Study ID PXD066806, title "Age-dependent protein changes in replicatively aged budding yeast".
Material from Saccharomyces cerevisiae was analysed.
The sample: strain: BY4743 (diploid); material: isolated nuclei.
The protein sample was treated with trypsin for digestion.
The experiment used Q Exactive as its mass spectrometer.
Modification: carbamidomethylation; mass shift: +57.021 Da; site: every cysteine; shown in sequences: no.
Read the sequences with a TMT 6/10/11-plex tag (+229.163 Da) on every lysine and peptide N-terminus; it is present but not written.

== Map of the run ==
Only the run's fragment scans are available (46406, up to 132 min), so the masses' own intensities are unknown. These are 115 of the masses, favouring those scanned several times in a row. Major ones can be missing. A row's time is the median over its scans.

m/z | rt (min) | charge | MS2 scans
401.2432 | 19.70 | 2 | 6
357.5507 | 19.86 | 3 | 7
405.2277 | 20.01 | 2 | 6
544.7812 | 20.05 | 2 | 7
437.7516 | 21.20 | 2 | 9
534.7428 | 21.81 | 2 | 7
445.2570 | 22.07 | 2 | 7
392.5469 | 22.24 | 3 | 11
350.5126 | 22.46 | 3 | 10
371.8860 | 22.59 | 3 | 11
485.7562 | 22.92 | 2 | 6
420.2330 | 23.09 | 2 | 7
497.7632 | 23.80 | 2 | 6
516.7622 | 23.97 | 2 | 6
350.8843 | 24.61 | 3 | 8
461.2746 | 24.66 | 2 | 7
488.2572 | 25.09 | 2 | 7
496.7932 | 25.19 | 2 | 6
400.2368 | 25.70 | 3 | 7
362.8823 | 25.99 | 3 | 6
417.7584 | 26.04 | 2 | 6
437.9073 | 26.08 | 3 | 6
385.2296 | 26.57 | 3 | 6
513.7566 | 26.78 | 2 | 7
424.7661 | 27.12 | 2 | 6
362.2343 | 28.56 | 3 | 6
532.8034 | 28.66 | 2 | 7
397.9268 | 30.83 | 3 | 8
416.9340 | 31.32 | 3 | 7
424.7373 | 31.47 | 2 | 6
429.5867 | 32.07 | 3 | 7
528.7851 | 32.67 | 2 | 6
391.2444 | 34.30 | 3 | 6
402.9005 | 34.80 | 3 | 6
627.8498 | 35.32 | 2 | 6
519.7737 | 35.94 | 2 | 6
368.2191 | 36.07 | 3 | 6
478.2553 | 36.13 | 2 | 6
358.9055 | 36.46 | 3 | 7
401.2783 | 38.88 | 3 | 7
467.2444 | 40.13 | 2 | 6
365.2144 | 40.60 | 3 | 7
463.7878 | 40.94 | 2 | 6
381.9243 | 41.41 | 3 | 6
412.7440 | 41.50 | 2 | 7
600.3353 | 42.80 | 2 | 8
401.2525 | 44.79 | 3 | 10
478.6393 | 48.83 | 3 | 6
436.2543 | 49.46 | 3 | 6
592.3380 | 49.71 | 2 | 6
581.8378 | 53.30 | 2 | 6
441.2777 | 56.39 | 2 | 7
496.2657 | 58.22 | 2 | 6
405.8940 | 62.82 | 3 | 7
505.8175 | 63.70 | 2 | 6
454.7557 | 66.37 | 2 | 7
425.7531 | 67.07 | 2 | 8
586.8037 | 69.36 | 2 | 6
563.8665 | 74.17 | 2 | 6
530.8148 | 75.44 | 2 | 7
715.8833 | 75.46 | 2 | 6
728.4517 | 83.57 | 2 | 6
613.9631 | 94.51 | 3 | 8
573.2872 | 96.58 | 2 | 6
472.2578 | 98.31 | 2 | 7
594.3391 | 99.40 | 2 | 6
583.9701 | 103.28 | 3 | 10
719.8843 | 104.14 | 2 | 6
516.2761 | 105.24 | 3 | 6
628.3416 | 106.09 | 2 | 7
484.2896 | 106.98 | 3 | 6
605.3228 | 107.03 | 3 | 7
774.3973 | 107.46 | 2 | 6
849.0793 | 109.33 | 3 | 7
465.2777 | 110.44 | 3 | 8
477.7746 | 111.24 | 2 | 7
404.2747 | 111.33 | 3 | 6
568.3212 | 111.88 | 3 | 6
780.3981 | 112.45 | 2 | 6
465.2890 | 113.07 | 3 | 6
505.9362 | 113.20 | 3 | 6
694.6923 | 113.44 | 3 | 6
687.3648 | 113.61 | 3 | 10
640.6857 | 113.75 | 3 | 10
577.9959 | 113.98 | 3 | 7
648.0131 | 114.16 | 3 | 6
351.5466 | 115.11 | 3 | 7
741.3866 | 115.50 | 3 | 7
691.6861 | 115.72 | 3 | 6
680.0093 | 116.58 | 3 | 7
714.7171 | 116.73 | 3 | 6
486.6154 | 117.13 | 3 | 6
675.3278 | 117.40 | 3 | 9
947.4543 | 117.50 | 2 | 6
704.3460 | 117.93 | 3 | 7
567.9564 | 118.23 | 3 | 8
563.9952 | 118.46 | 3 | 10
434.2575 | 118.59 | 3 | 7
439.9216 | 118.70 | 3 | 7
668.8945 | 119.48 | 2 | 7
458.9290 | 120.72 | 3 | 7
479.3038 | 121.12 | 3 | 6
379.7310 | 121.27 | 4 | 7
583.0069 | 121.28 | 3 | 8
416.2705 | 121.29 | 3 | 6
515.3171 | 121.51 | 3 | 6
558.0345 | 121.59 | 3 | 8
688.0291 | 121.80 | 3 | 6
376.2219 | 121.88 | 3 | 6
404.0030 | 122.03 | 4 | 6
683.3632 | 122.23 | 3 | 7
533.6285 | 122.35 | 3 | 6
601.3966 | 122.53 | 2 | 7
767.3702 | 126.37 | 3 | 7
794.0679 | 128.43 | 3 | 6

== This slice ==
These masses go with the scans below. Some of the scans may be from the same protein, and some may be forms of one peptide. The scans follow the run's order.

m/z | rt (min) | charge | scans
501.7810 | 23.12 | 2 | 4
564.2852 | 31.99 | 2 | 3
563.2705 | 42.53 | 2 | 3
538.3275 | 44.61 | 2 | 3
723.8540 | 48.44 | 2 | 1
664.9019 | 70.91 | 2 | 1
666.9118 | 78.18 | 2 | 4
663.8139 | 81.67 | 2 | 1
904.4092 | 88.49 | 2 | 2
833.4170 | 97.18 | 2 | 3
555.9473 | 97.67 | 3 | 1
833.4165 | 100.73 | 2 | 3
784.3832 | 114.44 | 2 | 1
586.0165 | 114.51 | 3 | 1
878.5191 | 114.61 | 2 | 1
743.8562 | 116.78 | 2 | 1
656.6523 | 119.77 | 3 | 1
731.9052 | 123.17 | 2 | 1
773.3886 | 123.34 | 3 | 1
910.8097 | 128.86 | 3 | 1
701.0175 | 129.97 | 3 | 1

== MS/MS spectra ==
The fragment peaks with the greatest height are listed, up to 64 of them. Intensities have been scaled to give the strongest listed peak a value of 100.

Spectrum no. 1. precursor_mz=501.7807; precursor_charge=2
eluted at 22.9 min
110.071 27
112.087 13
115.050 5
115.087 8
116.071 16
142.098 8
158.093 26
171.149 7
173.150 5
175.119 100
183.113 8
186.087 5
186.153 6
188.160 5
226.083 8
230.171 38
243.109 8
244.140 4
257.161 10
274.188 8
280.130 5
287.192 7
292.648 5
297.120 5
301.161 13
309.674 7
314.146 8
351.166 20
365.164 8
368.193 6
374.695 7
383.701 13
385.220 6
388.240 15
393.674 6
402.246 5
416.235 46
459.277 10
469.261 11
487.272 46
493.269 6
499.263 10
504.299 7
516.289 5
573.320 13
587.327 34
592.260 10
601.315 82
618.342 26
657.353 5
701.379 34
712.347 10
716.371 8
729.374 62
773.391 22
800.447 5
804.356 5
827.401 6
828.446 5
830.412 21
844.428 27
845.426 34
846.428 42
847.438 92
Peaks accounted for: 112.087 immonium R-17 | 158.093 y1-17 | 175.119 y1 | 186.087 int(AN) | 230.171 tag ion | 243.109 int(NQ) | 257.161 y2-17 | 274.188 y2 | 287.192 b1 | 314.146 int(ANQ) | 385.220 y3-17 | 388.240 a2 | 402.246 y3 | 416.235 b2 | 459.277 a3 | 469.261 b3-18 | 487.272 b3 | 493.269 precursor-17^2+ | 499.263 y4-17 | 516.289 y4 | 573.320 a4 | 587.327 y5 | 601.315 b4 | 701.379 a5 | 712.347 b5-17 | 716.371 y6 | 729.374 b5 | 800.447 a6 | 828.446 b6
Rank 1: GEANQVR
ID confidence: 99%
Protein: 1,3-beta-glucan synthase component FKS1 (FKS1, P38631) (or a close relative)

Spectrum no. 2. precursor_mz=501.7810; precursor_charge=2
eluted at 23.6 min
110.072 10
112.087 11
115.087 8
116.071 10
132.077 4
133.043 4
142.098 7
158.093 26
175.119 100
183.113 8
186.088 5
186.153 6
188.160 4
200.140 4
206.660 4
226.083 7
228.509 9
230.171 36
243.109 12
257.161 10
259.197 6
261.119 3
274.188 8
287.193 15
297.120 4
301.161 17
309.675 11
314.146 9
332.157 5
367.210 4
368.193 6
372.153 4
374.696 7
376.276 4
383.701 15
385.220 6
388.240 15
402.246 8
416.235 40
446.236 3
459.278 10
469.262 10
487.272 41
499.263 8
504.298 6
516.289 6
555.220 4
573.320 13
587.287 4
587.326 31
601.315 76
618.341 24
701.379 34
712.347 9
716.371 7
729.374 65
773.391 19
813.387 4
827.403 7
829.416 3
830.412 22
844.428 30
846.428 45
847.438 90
Same precursor as scan 1. Shared peaks include that scan's b4, b5, y1, y2, y3, y4, y5 and y6.
Peaks accounted for: 112.087 immonium R-17 | 158.093 y1-17 | 175.119 y1 | 186.088 int(AN) | 230.171 tag ion | 243.109 int(NQ) | 257.161 y2-17 | 259.197 a1 | 274.188 y2 | 287.193 b1 | 314.146 int(ANQ) | 385.220 y3-17 | 388.240 a2 | 402.246 y3 | 416.235 b2 | 459.278 a3 | 469.262 b3-18 | 487.272 b3 | 499.263 y4-17 | 516.289 y4 | 573.320 a4 | 587.326 y5 | 601.315 b4 | 701.379 a5 | 712.347 b5-17 | 716.371 y6 | 729.374 b5
Rank 1: GEANQVR
ID confidence: 99%
Protein: 1,3-beta-glucan synthase component FKS1 (FKS1, P38631) (or a close relative)

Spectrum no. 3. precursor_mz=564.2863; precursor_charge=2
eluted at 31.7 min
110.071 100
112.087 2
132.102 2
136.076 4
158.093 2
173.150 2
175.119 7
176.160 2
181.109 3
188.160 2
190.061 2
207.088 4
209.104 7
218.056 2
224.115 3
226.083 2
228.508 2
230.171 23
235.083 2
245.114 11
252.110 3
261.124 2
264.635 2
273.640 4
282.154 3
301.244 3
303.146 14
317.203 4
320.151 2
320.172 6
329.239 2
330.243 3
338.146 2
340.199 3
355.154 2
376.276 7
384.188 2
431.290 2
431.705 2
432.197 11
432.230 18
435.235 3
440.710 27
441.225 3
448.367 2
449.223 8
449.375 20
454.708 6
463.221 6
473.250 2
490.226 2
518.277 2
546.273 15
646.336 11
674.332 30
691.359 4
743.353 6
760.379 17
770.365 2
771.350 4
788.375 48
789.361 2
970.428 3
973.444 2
Peaks accounted for: 110.071 immonium H | 132.102 y1 | 181.109 int(HA-28) | 209.104 int(HA) | 224.115 int(NH-28) | 230.171 tag ion | 252.110 int(NH) | 317.203 b1 | 340.199 y3 | 432.230 b2 | 454.708 b6-17^2+ | 463.221 b6^2+ | 490.226 b7-17^2+ | 518.277 a3 | 546.273 b3 | 646.336 a4 | 674.332 b4 | 760.379 a5 | 770.365 b5-18 | 771.350 b5-17 | 788.375 b5
Rank 1: SDNQNHAL
ID confidence: 99%
Protein: 1,3-beta-glucan synthase component FKS1 (FKS1, P38631) (or a close relative)

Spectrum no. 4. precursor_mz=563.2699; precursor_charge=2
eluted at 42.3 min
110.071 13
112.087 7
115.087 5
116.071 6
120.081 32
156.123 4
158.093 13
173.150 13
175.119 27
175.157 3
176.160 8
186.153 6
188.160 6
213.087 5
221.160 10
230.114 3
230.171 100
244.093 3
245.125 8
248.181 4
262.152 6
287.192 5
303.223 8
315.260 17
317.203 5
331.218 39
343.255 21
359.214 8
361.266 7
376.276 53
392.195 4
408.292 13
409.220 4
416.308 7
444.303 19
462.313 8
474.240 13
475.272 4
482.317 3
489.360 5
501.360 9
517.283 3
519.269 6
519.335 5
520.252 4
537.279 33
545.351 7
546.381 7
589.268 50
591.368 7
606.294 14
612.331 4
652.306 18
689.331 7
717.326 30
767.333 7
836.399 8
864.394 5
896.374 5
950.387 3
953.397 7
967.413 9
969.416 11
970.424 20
Peaks accounted for: 112.087 immonium R-17 | 120.081 immonium F | 158.093 y1-17 | 175.119 y1 | 230.171 tag ion | 245.125 y2-17 | 262.152 y2 | 331.218 a1 | 359.214 b1 | 392.195 y3-17 | 409.220 y3 | 474.240 b2 | 519.269 y4-18 | 520.252 y4-17 | 537.279 y4 | 589.268 b3 | 652.306 y5 | 689.331 a4 | 717.326 b4 | 767.333 y6 | 836.399 a5 | 864.394 b5
Rank 1: EDDQFSR
ID confidence: 99%
Protein: 1,3-beta-glucan synthase component FKS1 (FKS1, P38631) (or a close relative)

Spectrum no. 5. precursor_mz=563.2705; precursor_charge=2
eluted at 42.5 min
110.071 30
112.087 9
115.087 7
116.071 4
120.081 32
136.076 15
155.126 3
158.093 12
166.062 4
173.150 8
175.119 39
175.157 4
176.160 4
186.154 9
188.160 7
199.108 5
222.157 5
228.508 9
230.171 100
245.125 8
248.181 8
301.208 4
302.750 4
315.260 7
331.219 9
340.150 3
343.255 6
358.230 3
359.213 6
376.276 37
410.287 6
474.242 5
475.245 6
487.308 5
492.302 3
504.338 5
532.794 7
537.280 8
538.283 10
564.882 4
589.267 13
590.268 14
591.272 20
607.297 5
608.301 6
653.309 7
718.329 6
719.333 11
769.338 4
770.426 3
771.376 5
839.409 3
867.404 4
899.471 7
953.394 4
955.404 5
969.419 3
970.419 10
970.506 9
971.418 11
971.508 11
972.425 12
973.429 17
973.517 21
Same precursor as scan 4 and at about the same time. Recurring here: that scan's b1, b2, b3, y1 and y4.
Peaks accounted for: 112.087 immonium R-17 | 120.081 immonium F | 158.093 y1-17 | 175.119 y1 | 230.171 tag ion | 245.125 y2-17 | 331.219 a1 | 359.213 b1 | 474.242 b2 | 537.280 y4 | 589.267 b3
Rank 1: EDDQFSR
ID confidence: 80%
Protein: 1,3-beta-glucan synthase component FKS1 (FKS1, P38631) (or a close relative), if the peptide is right

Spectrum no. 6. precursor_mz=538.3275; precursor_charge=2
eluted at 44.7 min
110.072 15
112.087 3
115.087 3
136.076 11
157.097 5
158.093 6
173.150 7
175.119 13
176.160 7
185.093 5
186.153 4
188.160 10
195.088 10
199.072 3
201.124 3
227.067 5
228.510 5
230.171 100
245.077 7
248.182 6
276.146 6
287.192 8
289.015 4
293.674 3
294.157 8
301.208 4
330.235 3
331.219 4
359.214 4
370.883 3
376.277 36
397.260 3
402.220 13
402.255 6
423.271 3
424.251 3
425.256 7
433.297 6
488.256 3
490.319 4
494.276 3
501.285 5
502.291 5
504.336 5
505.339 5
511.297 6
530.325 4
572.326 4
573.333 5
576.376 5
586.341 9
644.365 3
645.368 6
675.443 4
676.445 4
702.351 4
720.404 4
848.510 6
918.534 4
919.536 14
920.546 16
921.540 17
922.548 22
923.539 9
Peaks accounted for: 230.171 tag ion | 287.192 b1 | 376.277 y1 | 402.220 b2 | 433.297 y2 | 501.285 b3 | 504.336 y3 | 572.326 b4
Rank 1: GDVAAGK
ID confidence: 75%
Protein: 1,3-beta-glucan synthase component FKS1 (FKS1, P38631) (or a close relative), if the peptide is right

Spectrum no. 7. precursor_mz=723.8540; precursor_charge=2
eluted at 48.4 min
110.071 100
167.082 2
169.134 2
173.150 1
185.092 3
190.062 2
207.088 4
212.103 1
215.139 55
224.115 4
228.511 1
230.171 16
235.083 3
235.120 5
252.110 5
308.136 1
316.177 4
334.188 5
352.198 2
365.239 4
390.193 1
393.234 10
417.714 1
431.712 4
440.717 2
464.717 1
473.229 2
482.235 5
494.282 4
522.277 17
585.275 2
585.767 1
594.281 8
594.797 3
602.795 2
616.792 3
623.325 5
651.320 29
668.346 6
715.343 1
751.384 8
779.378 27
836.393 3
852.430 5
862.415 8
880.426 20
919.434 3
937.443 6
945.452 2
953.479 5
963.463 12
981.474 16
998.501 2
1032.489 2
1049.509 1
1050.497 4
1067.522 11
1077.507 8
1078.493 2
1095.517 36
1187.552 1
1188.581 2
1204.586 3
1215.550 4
Peaks accounted for: 110.071 immonium H | 215.139 y2 | 224.115 int(NH-28) | 230.171 tag ion | 235.120 int(HP) | 252.110 int(NH) | 334.188 y3-18 | 352.198 y3 | 365.239 a1 | 393.234 b1 | 494.282 a2 | 522.277 b2 | 616.792 b8^2+ | 623.325 a3 | 651.320 b3 | 715.343 precursor-17^2+ | 751.384 a4 | 779.378 b4 | 852.430 a5 | 862.415 b5-18 | 880.426 b5 | 953.479 a6 | 963.463 b6-18 | 981.474 b6 | 1067.522 a7 | 1077.507 b7-18 | 1078.493 b7-17 | 1095.517 b7 | 1215.550 b8-17
Rank 1: YEEQTTNHPV
ID confidence: 99%
Protein: 1,3-beta-glucan synthase component FKS1 (FKS1, P38631)

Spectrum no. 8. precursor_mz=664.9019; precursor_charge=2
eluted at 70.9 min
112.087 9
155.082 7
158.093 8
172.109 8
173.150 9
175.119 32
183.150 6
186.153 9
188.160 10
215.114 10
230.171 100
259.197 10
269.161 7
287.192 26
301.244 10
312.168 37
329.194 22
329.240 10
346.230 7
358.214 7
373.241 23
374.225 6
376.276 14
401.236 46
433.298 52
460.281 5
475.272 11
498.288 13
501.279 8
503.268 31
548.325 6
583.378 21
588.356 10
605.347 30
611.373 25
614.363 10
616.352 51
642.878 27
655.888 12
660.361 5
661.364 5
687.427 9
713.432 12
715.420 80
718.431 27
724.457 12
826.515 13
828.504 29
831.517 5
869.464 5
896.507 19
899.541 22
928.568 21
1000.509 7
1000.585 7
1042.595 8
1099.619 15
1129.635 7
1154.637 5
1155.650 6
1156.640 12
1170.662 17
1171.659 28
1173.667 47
Peaks accounted for: 230.171 tag ion | 259.197 a1 | 287.192 b1 | 373.241 a2 | 376.276 y1 | 401.236 b2 | 433.298 y2 | 498.288 b3 | 548.325 y3 | 583.378 a4 | 605.347 y4 | 611.373 b4 | 718.431 y5 | 724.457 b5 | 831.517 y6 | 896.507 b7 | 928.568 y7
Rank 1: GNPILGDGK
ID confidence: 99%
Protein: 1,3-beta-glucan synthase component FKS1 (FKS1, P38631) (or a close relative)

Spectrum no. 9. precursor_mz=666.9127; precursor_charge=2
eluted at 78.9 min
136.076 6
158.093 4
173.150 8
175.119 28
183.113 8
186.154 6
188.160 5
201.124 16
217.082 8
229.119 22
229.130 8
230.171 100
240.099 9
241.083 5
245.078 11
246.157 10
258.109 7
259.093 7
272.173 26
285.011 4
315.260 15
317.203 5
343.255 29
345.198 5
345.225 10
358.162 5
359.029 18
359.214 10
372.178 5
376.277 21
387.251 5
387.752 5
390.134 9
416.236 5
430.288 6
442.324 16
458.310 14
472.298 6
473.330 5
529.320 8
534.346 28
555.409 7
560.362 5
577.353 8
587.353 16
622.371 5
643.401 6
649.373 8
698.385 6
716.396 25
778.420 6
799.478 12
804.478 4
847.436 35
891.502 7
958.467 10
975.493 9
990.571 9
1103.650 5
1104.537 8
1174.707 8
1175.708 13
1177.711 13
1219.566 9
Peaks accounted for: 230.171 tag ion | 315.260 a1 | 343.255 b1 | 358.162 int(LED) | 376.277 y1 | 442.324 b2 | 534.346 y3 | 555.409 b3 | 649.373 y4 | 778.420 y5 | 799.478 b5 | 891.502 y6 | 990.571 y7
Rank 1: IVLEDGTK
ID confidence: 99%
Protein: 1,3-beta-glucan synthase component FKS1 (FKS1, P38631)

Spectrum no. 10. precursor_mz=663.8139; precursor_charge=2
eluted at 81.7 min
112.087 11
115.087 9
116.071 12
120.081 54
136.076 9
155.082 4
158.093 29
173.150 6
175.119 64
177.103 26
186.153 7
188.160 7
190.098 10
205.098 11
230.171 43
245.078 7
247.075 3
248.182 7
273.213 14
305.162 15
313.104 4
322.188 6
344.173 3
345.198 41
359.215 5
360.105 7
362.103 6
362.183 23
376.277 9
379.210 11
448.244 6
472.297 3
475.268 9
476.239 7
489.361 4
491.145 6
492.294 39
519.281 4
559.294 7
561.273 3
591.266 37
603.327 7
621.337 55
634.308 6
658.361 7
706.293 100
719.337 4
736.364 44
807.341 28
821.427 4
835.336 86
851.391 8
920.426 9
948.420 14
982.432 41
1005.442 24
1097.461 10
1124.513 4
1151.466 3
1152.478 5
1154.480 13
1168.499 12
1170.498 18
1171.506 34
Peaks accounted for: 112.087 immonium R-17 | 120.081 immonium F | 158.093 y1-17 | 175.119 y1 | 177.103 int(GF-28) | 205.098 int(GF) | 230.171 tag ion | 245.078 int(DE) | 247.075 int(MD) | 305.162 y2-17 | 322.188 y2 | 345.198 b1 | 360.105 int(DDE) | 362.103 int(MDD) | 362.183 y3-17 | 379.210 y3 | 448.244 a2 | 475.268 y4-17 | 476.239 b2 | 491.145 int(MDDE) | 492.294 y4 | 591.266 b3 | 603.327 y5-18 | 621.337 y5 | 706.293 b4 | 719.337 y6-17 | 736.364 y6 | 807.341 a5 | 835.336 b5 | 851.391 y7 | 920.426 a6 | 948.420 b6 | 982.432 y8 | 1005.442 b7
Rank 1: DMDDEIGFR
ID confidence: 99%
Protein: 1,3-beta-glucan synthase component FKS1 (FKS1, P38631) (or a close relative)

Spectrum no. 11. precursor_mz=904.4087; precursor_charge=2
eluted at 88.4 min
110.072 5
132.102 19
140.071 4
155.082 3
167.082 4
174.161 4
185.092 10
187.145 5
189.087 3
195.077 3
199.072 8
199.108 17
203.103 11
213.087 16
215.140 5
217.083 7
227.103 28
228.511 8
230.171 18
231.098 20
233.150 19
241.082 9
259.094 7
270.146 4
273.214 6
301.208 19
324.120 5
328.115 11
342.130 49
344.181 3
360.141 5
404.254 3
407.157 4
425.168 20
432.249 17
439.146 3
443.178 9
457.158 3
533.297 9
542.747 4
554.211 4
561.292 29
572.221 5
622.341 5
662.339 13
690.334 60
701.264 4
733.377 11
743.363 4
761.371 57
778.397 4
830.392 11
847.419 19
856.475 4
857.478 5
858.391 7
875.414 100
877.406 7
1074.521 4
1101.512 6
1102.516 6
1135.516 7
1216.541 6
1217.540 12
Peaks accounted for: 132.102 y1 | 189.087 int(DT-28) | 199.072 int(DT-18) | 199.108 int(PE-28) | 203.103 int(TE-28) | 213.087 int(TE-18) | 215.140 y2-18 | 217.083 int(DT) | 227.103 int(PE) | 230.171 tag ion | 231.098 int(TE) | 233.150 y2 | 241.082 int(EE-18) | 259.094 int(EE) | 273.214 a1 | 301.208 b1 | 324.120 int(PED-18) | 342.130 int(PED) | 344.181 y3-18 | 360.141 int(TEE) | 404.254 a2 | 432.249 b2 | 443.178 int(PEDT) | 533.297 a3 | 561.292 b3 | 572.221 int(PEDTE) | 662.339 a4 | 690.334 b4 | 701.264 int(PEDTEE) | 733.377 a5 | 743.363 b5-18 | 761.371 b5 | 847.419 a6 | 858.391 b6-17 | 875.414 b6 | 1101.512 b8 | 1102.516 b8 13C | 1216.541 b9
Rank 1: AMEEANPEDTEETL
ID confidence: 99%
Protein: 1,3-beta-glucan synthase component FKS1 (FKS1, P38631)

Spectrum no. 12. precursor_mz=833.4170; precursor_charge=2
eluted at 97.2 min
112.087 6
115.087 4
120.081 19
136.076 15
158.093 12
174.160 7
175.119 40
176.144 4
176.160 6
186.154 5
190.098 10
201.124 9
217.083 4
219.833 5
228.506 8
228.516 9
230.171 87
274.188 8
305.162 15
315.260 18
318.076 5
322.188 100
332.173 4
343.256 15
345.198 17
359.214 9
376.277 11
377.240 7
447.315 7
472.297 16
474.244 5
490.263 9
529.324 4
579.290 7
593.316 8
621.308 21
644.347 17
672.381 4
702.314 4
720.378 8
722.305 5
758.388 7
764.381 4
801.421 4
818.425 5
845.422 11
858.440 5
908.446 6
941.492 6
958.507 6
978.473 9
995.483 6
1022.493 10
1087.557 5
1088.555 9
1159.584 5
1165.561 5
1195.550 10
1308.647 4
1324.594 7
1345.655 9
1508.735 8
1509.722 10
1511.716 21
Peaks accounted for: 112.087 immonium R-17 | 120.081 immonium F | 158.093 y1-17 | 175.119 y1 | 201.124 int(SL) | 230.171 tag ion | 305.162 y2-17 | 315.260 a1 | 322.188 y2 | 343.256 b1 | 472.297 b2 | 529.324 b3 | 579.290 y5 | 644.347 b4 | 758.388 b5 | 845.422 b6 | 908.446 y8 | 958.507 b7 | 1022.493 y9 | 1087.557 b8
Rank 1: IEGDNSLEAADFR
ID confidence: 99%
Protein: 1,3-beta-glucan synthase component FKS1 (FKS1, P38631) (or a close relative)

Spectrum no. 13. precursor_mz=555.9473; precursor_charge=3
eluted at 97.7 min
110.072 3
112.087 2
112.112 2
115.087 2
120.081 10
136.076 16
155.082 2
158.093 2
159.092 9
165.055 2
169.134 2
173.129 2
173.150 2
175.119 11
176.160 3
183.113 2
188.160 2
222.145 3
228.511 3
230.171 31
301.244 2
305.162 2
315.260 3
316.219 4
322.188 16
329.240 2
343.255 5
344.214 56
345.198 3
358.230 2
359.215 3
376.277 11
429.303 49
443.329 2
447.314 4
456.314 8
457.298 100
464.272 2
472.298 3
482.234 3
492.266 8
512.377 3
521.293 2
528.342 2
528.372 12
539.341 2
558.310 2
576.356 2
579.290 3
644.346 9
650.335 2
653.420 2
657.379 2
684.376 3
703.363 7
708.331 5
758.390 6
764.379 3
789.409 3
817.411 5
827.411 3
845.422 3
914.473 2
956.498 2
The same neutral mass as scan 12, in a different charge state and at about the same time. Recurring here: scan 12's b1, b2, b4, b5, b6, y1, y2 and y5.
Peaks accounted for: 112.087 immonium R-17 | 120.081 immonium F | 158.093 y1-17 | 175.119 y1 | 230.171 tag ion | 305.162 y2-17 | 315.260 a1 | 322.188 y2 | 343.255 b1 | 472.298 b2 | 579.290 y5 | 644.346 b4 | 708.331 y6 | 758.390 b5 | 827.411 b6-18 | 845.422 b6
Rank 1: IEGDNSLEAADFR
ID confidence: 99%
Protein: 1,3-beta-glucan synthase component FKS1 (FKS1, P38631) (or a close relative)

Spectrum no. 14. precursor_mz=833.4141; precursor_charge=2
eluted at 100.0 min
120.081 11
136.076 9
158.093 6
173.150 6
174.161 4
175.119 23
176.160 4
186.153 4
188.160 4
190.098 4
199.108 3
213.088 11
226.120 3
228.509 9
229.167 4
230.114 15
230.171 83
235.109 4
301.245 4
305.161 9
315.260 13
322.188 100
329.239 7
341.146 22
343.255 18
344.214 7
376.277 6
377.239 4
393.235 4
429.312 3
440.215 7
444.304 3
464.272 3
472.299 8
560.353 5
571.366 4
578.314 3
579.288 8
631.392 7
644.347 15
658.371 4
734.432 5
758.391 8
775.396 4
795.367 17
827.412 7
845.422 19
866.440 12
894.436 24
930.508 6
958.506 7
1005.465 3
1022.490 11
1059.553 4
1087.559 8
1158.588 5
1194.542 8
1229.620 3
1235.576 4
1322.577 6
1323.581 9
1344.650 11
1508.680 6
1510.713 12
The same precursor as scan 12, but 3 min later. Recurring here: scan 12's b5, b6, b7, b8, y1, y2, y5 and y9.
Peaks accounted for: 120.081 immonium F | 158.093 y1-17 | 175.119 y1 | 230.171 tag ion | 305.161 y2-17 | 315.260 a1 | 322.188 y2 | 343.255 b1 | 444.304 a2 | 472.299 b2 | 579.288 y5 | 644.347 b4 | 758.391 b5 | 827.412 b6-18 | 845.422 b6 | 930.508 a7 | 958.506 b7 | 1005.465 y9-17 | 1022.490 y9 | 1059.553 a8 | 1087.559 b8 | 1158.588 b9 | 1194.542 y11 | 1229.620 b10 | 1323.581 y12 | 1344.650 b11
Rank 1: IEGDNSLEAADFR
ID confidence: 99%
Protein: 1,3-beta-glucan synthase component FKS1 (FKS1, P38631) (or a close relative)

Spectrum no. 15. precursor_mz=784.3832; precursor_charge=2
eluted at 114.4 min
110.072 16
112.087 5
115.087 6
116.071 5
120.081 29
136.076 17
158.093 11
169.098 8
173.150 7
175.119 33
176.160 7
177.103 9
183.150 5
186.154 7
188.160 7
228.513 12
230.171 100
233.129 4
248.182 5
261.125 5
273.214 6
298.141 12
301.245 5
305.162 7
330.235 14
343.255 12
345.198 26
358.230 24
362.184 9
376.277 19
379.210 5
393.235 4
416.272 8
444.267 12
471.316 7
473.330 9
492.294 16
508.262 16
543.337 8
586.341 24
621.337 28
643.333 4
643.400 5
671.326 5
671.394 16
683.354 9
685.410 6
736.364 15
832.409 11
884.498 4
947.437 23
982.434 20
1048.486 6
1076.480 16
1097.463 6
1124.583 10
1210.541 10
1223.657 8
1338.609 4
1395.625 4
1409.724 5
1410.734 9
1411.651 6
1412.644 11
Relative to scan 10, the neutral mass is about 241.14 Da heavier. Recurring here: scan 10's y1, y3, y4, y5, y6 and y8. Moved by the same mass: that scan's b1 to 586.341 (b3 here), b3 to 832.409 (b5 here), b4 to 947.437 (b6 here), b5 to 1076.480 (b7 here).
Peaks accounted for: 112.087 immonium R-17 | 120.081 immonium F | 158.093 y1-17 | 175.119 y1 | 230.171 tag ion | 305.162 y2-17 | 330.235 a1 | 358.230 b1 | 362.184 y3-17 | 379.210 y3 | 471.316 b2 | 492.294 y4 | 586.341 b3 | 621.337 y5 | 736.364 y6 | 832.409 b5 | 947.437 b6 | 982.434 y8 | 1048.486 a7 | 1076.480 b7 | 1097.463 y9 | 1210.541 y10
Rank 1: QLDMDDEIGFR
ID confidence: 99%
Protein: 1,3-beta-glucan synthase component FKS1 (FKS1, P38631) (or a close relative)

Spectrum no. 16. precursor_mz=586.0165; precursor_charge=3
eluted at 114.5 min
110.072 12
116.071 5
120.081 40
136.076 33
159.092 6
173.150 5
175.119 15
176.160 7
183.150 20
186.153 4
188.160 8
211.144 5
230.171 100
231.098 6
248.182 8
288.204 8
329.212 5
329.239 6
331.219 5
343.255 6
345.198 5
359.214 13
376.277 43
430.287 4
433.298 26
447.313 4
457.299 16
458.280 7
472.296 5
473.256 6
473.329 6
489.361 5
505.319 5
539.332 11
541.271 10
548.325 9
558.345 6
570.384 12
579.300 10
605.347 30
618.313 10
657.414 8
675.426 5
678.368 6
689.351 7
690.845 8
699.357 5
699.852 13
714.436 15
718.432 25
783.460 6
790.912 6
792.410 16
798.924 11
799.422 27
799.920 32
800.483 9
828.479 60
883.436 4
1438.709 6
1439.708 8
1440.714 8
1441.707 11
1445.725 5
Against scan 8, this peptide measures about 427.24 Da heavier. Recurring here: that scan's y1, y2, y3, y4 and y5. Shifted by that mass: that scan's b1 to 714.436 (b5 here), b2 to 828.479 (b6 here).
Peaks accounted for: 230.171 tag ion | 329.239 b1 | 376.277 y1 | 433.298 y2 | 457.299 b2 | 548.325 y3 | 570.384 b3 | 605.347 y4 | 657.414 b4 | 714.436 b5 | 718.432 y5 | 800.483 a6 | 828.479 b6
Rank 1: VQLSGNPILGDGK
ID confidence: 99%
Protein: 1,3-beta-glucan synthase component FKS1 (FKS1, P38631) (or a close relative)

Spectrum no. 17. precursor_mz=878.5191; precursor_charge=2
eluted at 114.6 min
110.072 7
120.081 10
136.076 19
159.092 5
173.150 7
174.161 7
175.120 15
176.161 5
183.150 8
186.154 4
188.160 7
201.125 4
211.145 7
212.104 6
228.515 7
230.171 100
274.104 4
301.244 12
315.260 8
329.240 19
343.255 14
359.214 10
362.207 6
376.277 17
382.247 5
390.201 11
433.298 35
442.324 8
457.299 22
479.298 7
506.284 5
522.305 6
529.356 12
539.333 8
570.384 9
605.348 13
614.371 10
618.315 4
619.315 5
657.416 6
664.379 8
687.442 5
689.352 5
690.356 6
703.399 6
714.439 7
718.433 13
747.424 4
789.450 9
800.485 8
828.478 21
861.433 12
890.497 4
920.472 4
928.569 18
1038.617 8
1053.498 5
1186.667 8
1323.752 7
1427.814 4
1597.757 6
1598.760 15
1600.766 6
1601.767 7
Same neutral mass as scan 16, at another charge and at about the same time. Shared peaks include scan 16's b3, b4, b5, b6, y1, y2, y4 and y5.
Peaks accounted for: 230.171 tag ion | 301.244 a1 | 329.240 b1 | 376.277 y1 | 433.298 y2 | 457.299 b2 | 570.384 b3 | 605.348 y4 | 657.416 b4 | 714.439 b5 | 718.433 y5 | 800.485 a6 | 828.478 b6 | 928.569 y7 | 1038.617 b8 | 1186.667 y10 | 1323.752 b11 | 1427.814 y12
Rank 1: VQLSGNPILGDGK
ID confidence: 99%
Protein: 1,3-beta-glucan synthase component FKS1 (FKS1, P38631) (or a close relative)

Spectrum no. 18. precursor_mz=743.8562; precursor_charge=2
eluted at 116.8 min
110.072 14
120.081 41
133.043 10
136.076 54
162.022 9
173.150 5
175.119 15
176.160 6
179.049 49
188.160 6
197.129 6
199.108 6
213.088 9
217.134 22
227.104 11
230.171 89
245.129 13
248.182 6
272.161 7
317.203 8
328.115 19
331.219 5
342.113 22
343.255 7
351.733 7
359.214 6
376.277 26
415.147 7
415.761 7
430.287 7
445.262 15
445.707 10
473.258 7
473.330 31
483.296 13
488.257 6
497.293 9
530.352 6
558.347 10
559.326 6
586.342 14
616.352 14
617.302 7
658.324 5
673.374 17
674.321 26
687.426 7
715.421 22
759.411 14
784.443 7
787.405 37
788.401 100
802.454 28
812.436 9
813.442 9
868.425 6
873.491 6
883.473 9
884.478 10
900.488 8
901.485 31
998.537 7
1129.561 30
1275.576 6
Peaks accounted for: 120.081 immonium F | 133.043 immonium C(cam) | 136.076 immonium Y | 179.049 y1 | 230.171 tag ion | 317.203 b1 | 342.113 y2 | 445.262 b2 | 530.352 a3 | 558.347 b3 | 673.374 b4 | 788.401 b5 | 873.491 a6 | 883.473 b6-18 | 884.478 b6-18 13C | 901.485 b6 | 998.537 b7
Rank 1: SQIDDLPFYC
ID confidence: 99%
Protein: 1,3-beta-glucan synthase component FKS1 (FKS1, P38631) (or a close relative)

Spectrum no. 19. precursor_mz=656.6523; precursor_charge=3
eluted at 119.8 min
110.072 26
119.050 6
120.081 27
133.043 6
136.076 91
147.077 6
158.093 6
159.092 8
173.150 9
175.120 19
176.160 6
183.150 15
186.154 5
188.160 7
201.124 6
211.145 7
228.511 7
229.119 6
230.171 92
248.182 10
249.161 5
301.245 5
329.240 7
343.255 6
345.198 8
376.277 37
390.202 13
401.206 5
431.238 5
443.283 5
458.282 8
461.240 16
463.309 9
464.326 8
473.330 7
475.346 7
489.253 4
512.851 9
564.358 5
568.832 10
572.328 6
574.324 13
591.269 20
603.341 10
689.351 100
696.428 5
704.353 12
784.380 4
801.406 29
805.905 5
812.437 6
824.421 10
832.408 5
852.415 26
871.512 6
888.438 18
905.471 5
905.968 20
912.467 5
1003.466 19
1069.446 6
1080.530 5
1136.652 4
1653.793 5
Peaks accounted for: 133.043 immonium C(cam) | 136.076 immonium Y | 158.093 y1-17 | 175.120 y1 | 183.150 int(PL-28) | 201.124 int(LD-28) | 211.145 int(PL) | 229.119 int(LD) | 230.171 tag ion | 390.202 b1 | 401.206 y6^2+ | 431.238 y3 | 461.240 b2 | 574.324 b3 | 591.269 y4 | 689.351 b4 | 704.353 y5 | 784.380 y6-17 | 801.406 y6 | 824.421 a5 | 852.415 b5 | 888.438 y7 | 1003.466 y8 | 1080.530 b7
Rank 1: CALDYLDSPLCQQR
ID confidence: 99%
Protein: 1,3-beta-glucan synthase component FKS1 (FKS1, P38631)

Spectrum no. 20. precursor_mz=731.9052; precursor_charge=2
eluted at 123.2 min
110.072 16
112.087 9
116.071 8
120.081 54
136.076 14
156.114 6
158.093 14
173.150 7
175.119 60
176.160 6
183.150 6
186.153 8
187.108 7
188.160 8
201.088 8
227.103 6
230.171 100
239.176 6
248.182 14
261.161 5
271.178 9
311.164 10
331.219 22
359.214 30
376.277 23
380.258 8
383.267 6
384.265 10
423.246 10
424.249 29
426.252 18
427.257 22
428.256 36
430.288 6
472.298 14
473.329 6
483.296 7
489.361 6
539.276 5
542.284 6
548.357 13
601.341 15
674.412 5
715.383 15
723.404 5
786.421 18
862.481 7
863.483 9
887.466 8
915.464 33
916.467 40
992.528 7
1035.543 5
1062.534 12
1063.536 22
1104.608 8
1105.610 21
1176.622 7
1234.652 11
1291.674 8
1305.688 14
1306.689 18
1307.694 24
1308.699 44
Peaks accounted for: 112.087 immonium R-17 | 120.081 immonium F | 158.093 y1-17 | 175.119 y1 | 230.171 tag ion | 271.178 y2-17 | 331.219 a1 | 359.214 b1 | 384.265 y3-17 | 472.298 b2 | 548.357 y4 | 601.341 b3 | 715.383 b4 | 723.404 precursor-17^2+ | 786.421 b5 | 862.481 y7 | 887.466 a6 | 915.464 b6 | 1062.534 b7 | 1104.608 y9
Rank 1: ELENAEFLLR
ID confidence: 99%
Protein: 1,3-beta-glucan synthase component FKS1 (FKS1, P38631) (or a close relative)

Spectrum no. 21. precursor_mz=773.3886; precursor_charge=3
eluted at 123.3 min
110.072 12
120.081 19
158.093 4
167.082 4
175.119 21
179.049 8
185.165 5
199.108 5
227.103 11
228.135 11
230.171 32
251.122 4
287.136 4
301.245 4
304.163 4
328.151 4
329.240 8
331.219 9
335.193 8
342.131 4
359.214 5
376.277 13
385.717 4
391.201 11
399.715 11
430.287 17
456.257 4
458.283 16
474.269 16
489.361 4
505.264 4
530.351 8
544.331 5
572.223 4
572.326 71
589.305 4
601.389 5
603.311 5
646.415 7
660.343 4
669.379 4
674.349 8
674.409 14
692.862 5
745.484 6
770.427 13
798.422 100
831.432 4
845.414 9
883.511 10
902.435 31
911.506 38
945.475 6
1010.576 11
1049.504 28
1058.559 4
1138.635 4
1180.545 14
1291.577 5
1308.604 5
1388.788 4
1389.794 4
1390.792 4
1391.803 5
Peaks accounted for: 120.081 immonium F | 158.093 y1-17 | 175.119 y1 | 199.108 int(PE-28) | 227.103 int(PE) | 228.135 int(VQ) | 230.171 tag ion | 287.136 y2-17 | 301.245 a1 | 304.163 y2 | 329.240 b1 | 430.287 a2 | 456.257 y4-18 | 458.283 b2 | 474.269 y4 | 544.331 a3 | 572.326 b3 | 603.311 y5 | 669.379 b4 | 674.349 y6 | 770.427 a5 | 798.422 b5 | 845.414 y8 | 883.511 a6 | 902.435 y9 | 911.506 b6 | 1010.576 b7 | 1049.504 y10 | 1138.635 b8 | 1180.545 y11 | 1291.577 y12-17 | 1308.604 y12
Rank 1: VENPEIVQMFGGNAEGLER
ID confidence: 99%
Protein: 1,3-beta-glucan synthase component FKS1 (FKS1, P38631)
Likely also present: ETELENLLK, charge 2, m/z 773.95; its peaks: 376.277 y1 | 489.361 y2 | 589.305 b3 | 831.432 b5 | 945.475 b6 | 1058.559 b7

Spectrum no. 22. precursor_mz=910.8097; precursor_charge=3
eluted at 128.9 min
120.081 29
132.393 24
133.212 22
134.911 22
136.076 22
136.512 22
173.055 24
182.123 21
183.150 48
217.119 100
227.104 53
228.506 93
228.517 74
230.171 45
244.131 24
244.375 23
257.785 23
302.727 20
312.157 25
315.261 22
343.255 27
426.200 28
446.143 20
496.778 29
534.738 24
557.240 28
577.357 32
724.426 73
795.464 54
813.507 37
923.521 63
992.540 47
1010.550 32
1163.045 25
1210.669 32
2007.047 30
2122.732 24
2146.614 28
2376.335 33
Peaks accounted for: 120.081 immonium F | 217.119 y2 | 230.171 tag ion | 312.157 int(PVD) | 315.261 a1 | 343.255 b1 | 426.200 int(PVDN) | 557.240 int(PVDNM) | 577.357 b3 | 724.426 b4 | 795.464 b5 | 923.521 b6 | 992.540 b7-18 | 1010.550 b7 | 1210.669 b9
Rank 1: ISFFAQSLSTPIPEPLPVDNMPT
ID confidence: 90%
Protein: 1,3-beta-glucan synthase component FKS1 (FKS1, P38631) (or a close relative)

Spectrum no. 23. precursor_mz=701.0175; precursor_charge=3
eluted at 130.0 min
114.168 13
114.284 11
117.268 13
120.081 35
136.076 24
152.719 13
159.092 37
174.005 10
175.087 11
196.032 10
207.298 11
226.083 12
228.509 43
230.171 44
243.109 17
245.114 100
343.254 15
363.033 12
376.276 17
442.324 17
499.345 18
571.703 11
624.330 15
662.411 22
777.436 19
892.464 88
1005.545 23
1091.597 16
Peaks accounted for: 120.081 immonium F | 136.076 immonium Y | 159.092 immonium W | 230.171 tag ion | 243.109 int(NQ) | 245.114 y2 | 343.254 b1 | 442.324 b2 | 499.345 b3 | 662.411 b4 | 777.436 b5 | 892.464 b6 | 1005.545 b7
Rank 1: IVGYDDLNQLFWYPE
ID confidence: 99%
Protein: 1,3-beta-glucan synthase component FKS1 (FKS1, P38631)

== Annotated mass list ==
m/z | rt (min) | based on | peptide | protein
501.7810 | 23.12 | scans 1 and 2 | GEANQVR | FKS1 (or a close relative)
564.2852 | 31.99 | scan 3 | SDNQNHAL | FKS1 (or a close relative)
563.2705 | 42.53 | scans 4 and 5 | EDDQFSR | FKS1 (or a close relative)
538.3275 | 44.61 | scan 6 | GDVAAGK (uncertain) | FKS1 (or a close relative), if the peptide is right
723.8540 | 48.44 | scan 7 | YEEQTTNHPV | FKS1
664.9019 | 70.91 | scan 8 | GNPILGDGK | FKS1 (or a close relative)
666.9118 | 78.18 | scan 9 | IVLEDGTK | FKS1
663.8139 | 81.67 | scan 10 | DMDDEIGFR | FKS1 (or a close relative)
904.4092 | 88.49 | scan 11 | AMEEANPEDTEETL | FKS1
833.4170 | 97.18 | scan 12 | IEGDNSLEAADFR | FKS1 (or a close relative)
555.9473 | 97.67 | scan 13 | IEGDNSLEAADFR | FKS1 (or a close relative)
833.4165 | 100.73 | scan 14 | IEGDNSLEAADFR | FKS1 (or a close relative)
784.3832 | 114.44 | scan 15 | QLDMDDEIGFR | FKS1 (or a close relative)
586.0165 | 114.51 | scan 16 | VQLSGNPILGDGK | FKS1 (or a close relative)
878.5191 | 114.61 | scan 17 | VQLSGNPILGDGK | FKS1 (or a close relative)
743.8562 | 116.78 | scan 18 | SQIDDLPFYC | FKS1 (or a close relative)
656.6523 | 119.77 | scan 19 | CALDYLDSPLCQQR | FKS1
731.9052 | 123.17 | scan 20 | ELENAEFLLR | FKS1 (or a close relative)
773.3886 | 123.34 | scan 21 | VENPEIVQMFGGNAEGLER | FKS1
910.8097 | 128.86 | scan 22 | ISFFAQSLSTPIPEPLPVDNMPT | FKS1 (or a close relative)
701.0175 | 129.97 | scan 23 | IVGYDDLNQLFWYPE | FKS1

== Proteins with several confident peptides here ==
- Scans 1, 2, 3, 4, 7, 8, 9, 10, 11, 12, 13, 14, 15, 16, 17, 18, 19, 20, 21, 22 and 23: 17 peptides of 1,3-beta-glucan synthase component FKS1 (FKS1, P38631). These scans cover residues 229-239, 260-273, 276-288, 313-319, 331-344, 387-401, 406-413, 819-841, 863-869, 916-925, 970-988, 1014-1023, 1070-1090 and 1139-1148 of its 1876 residues. 11 of the peptides could also come from a close relative. Scans 5 and 6 may belong here too.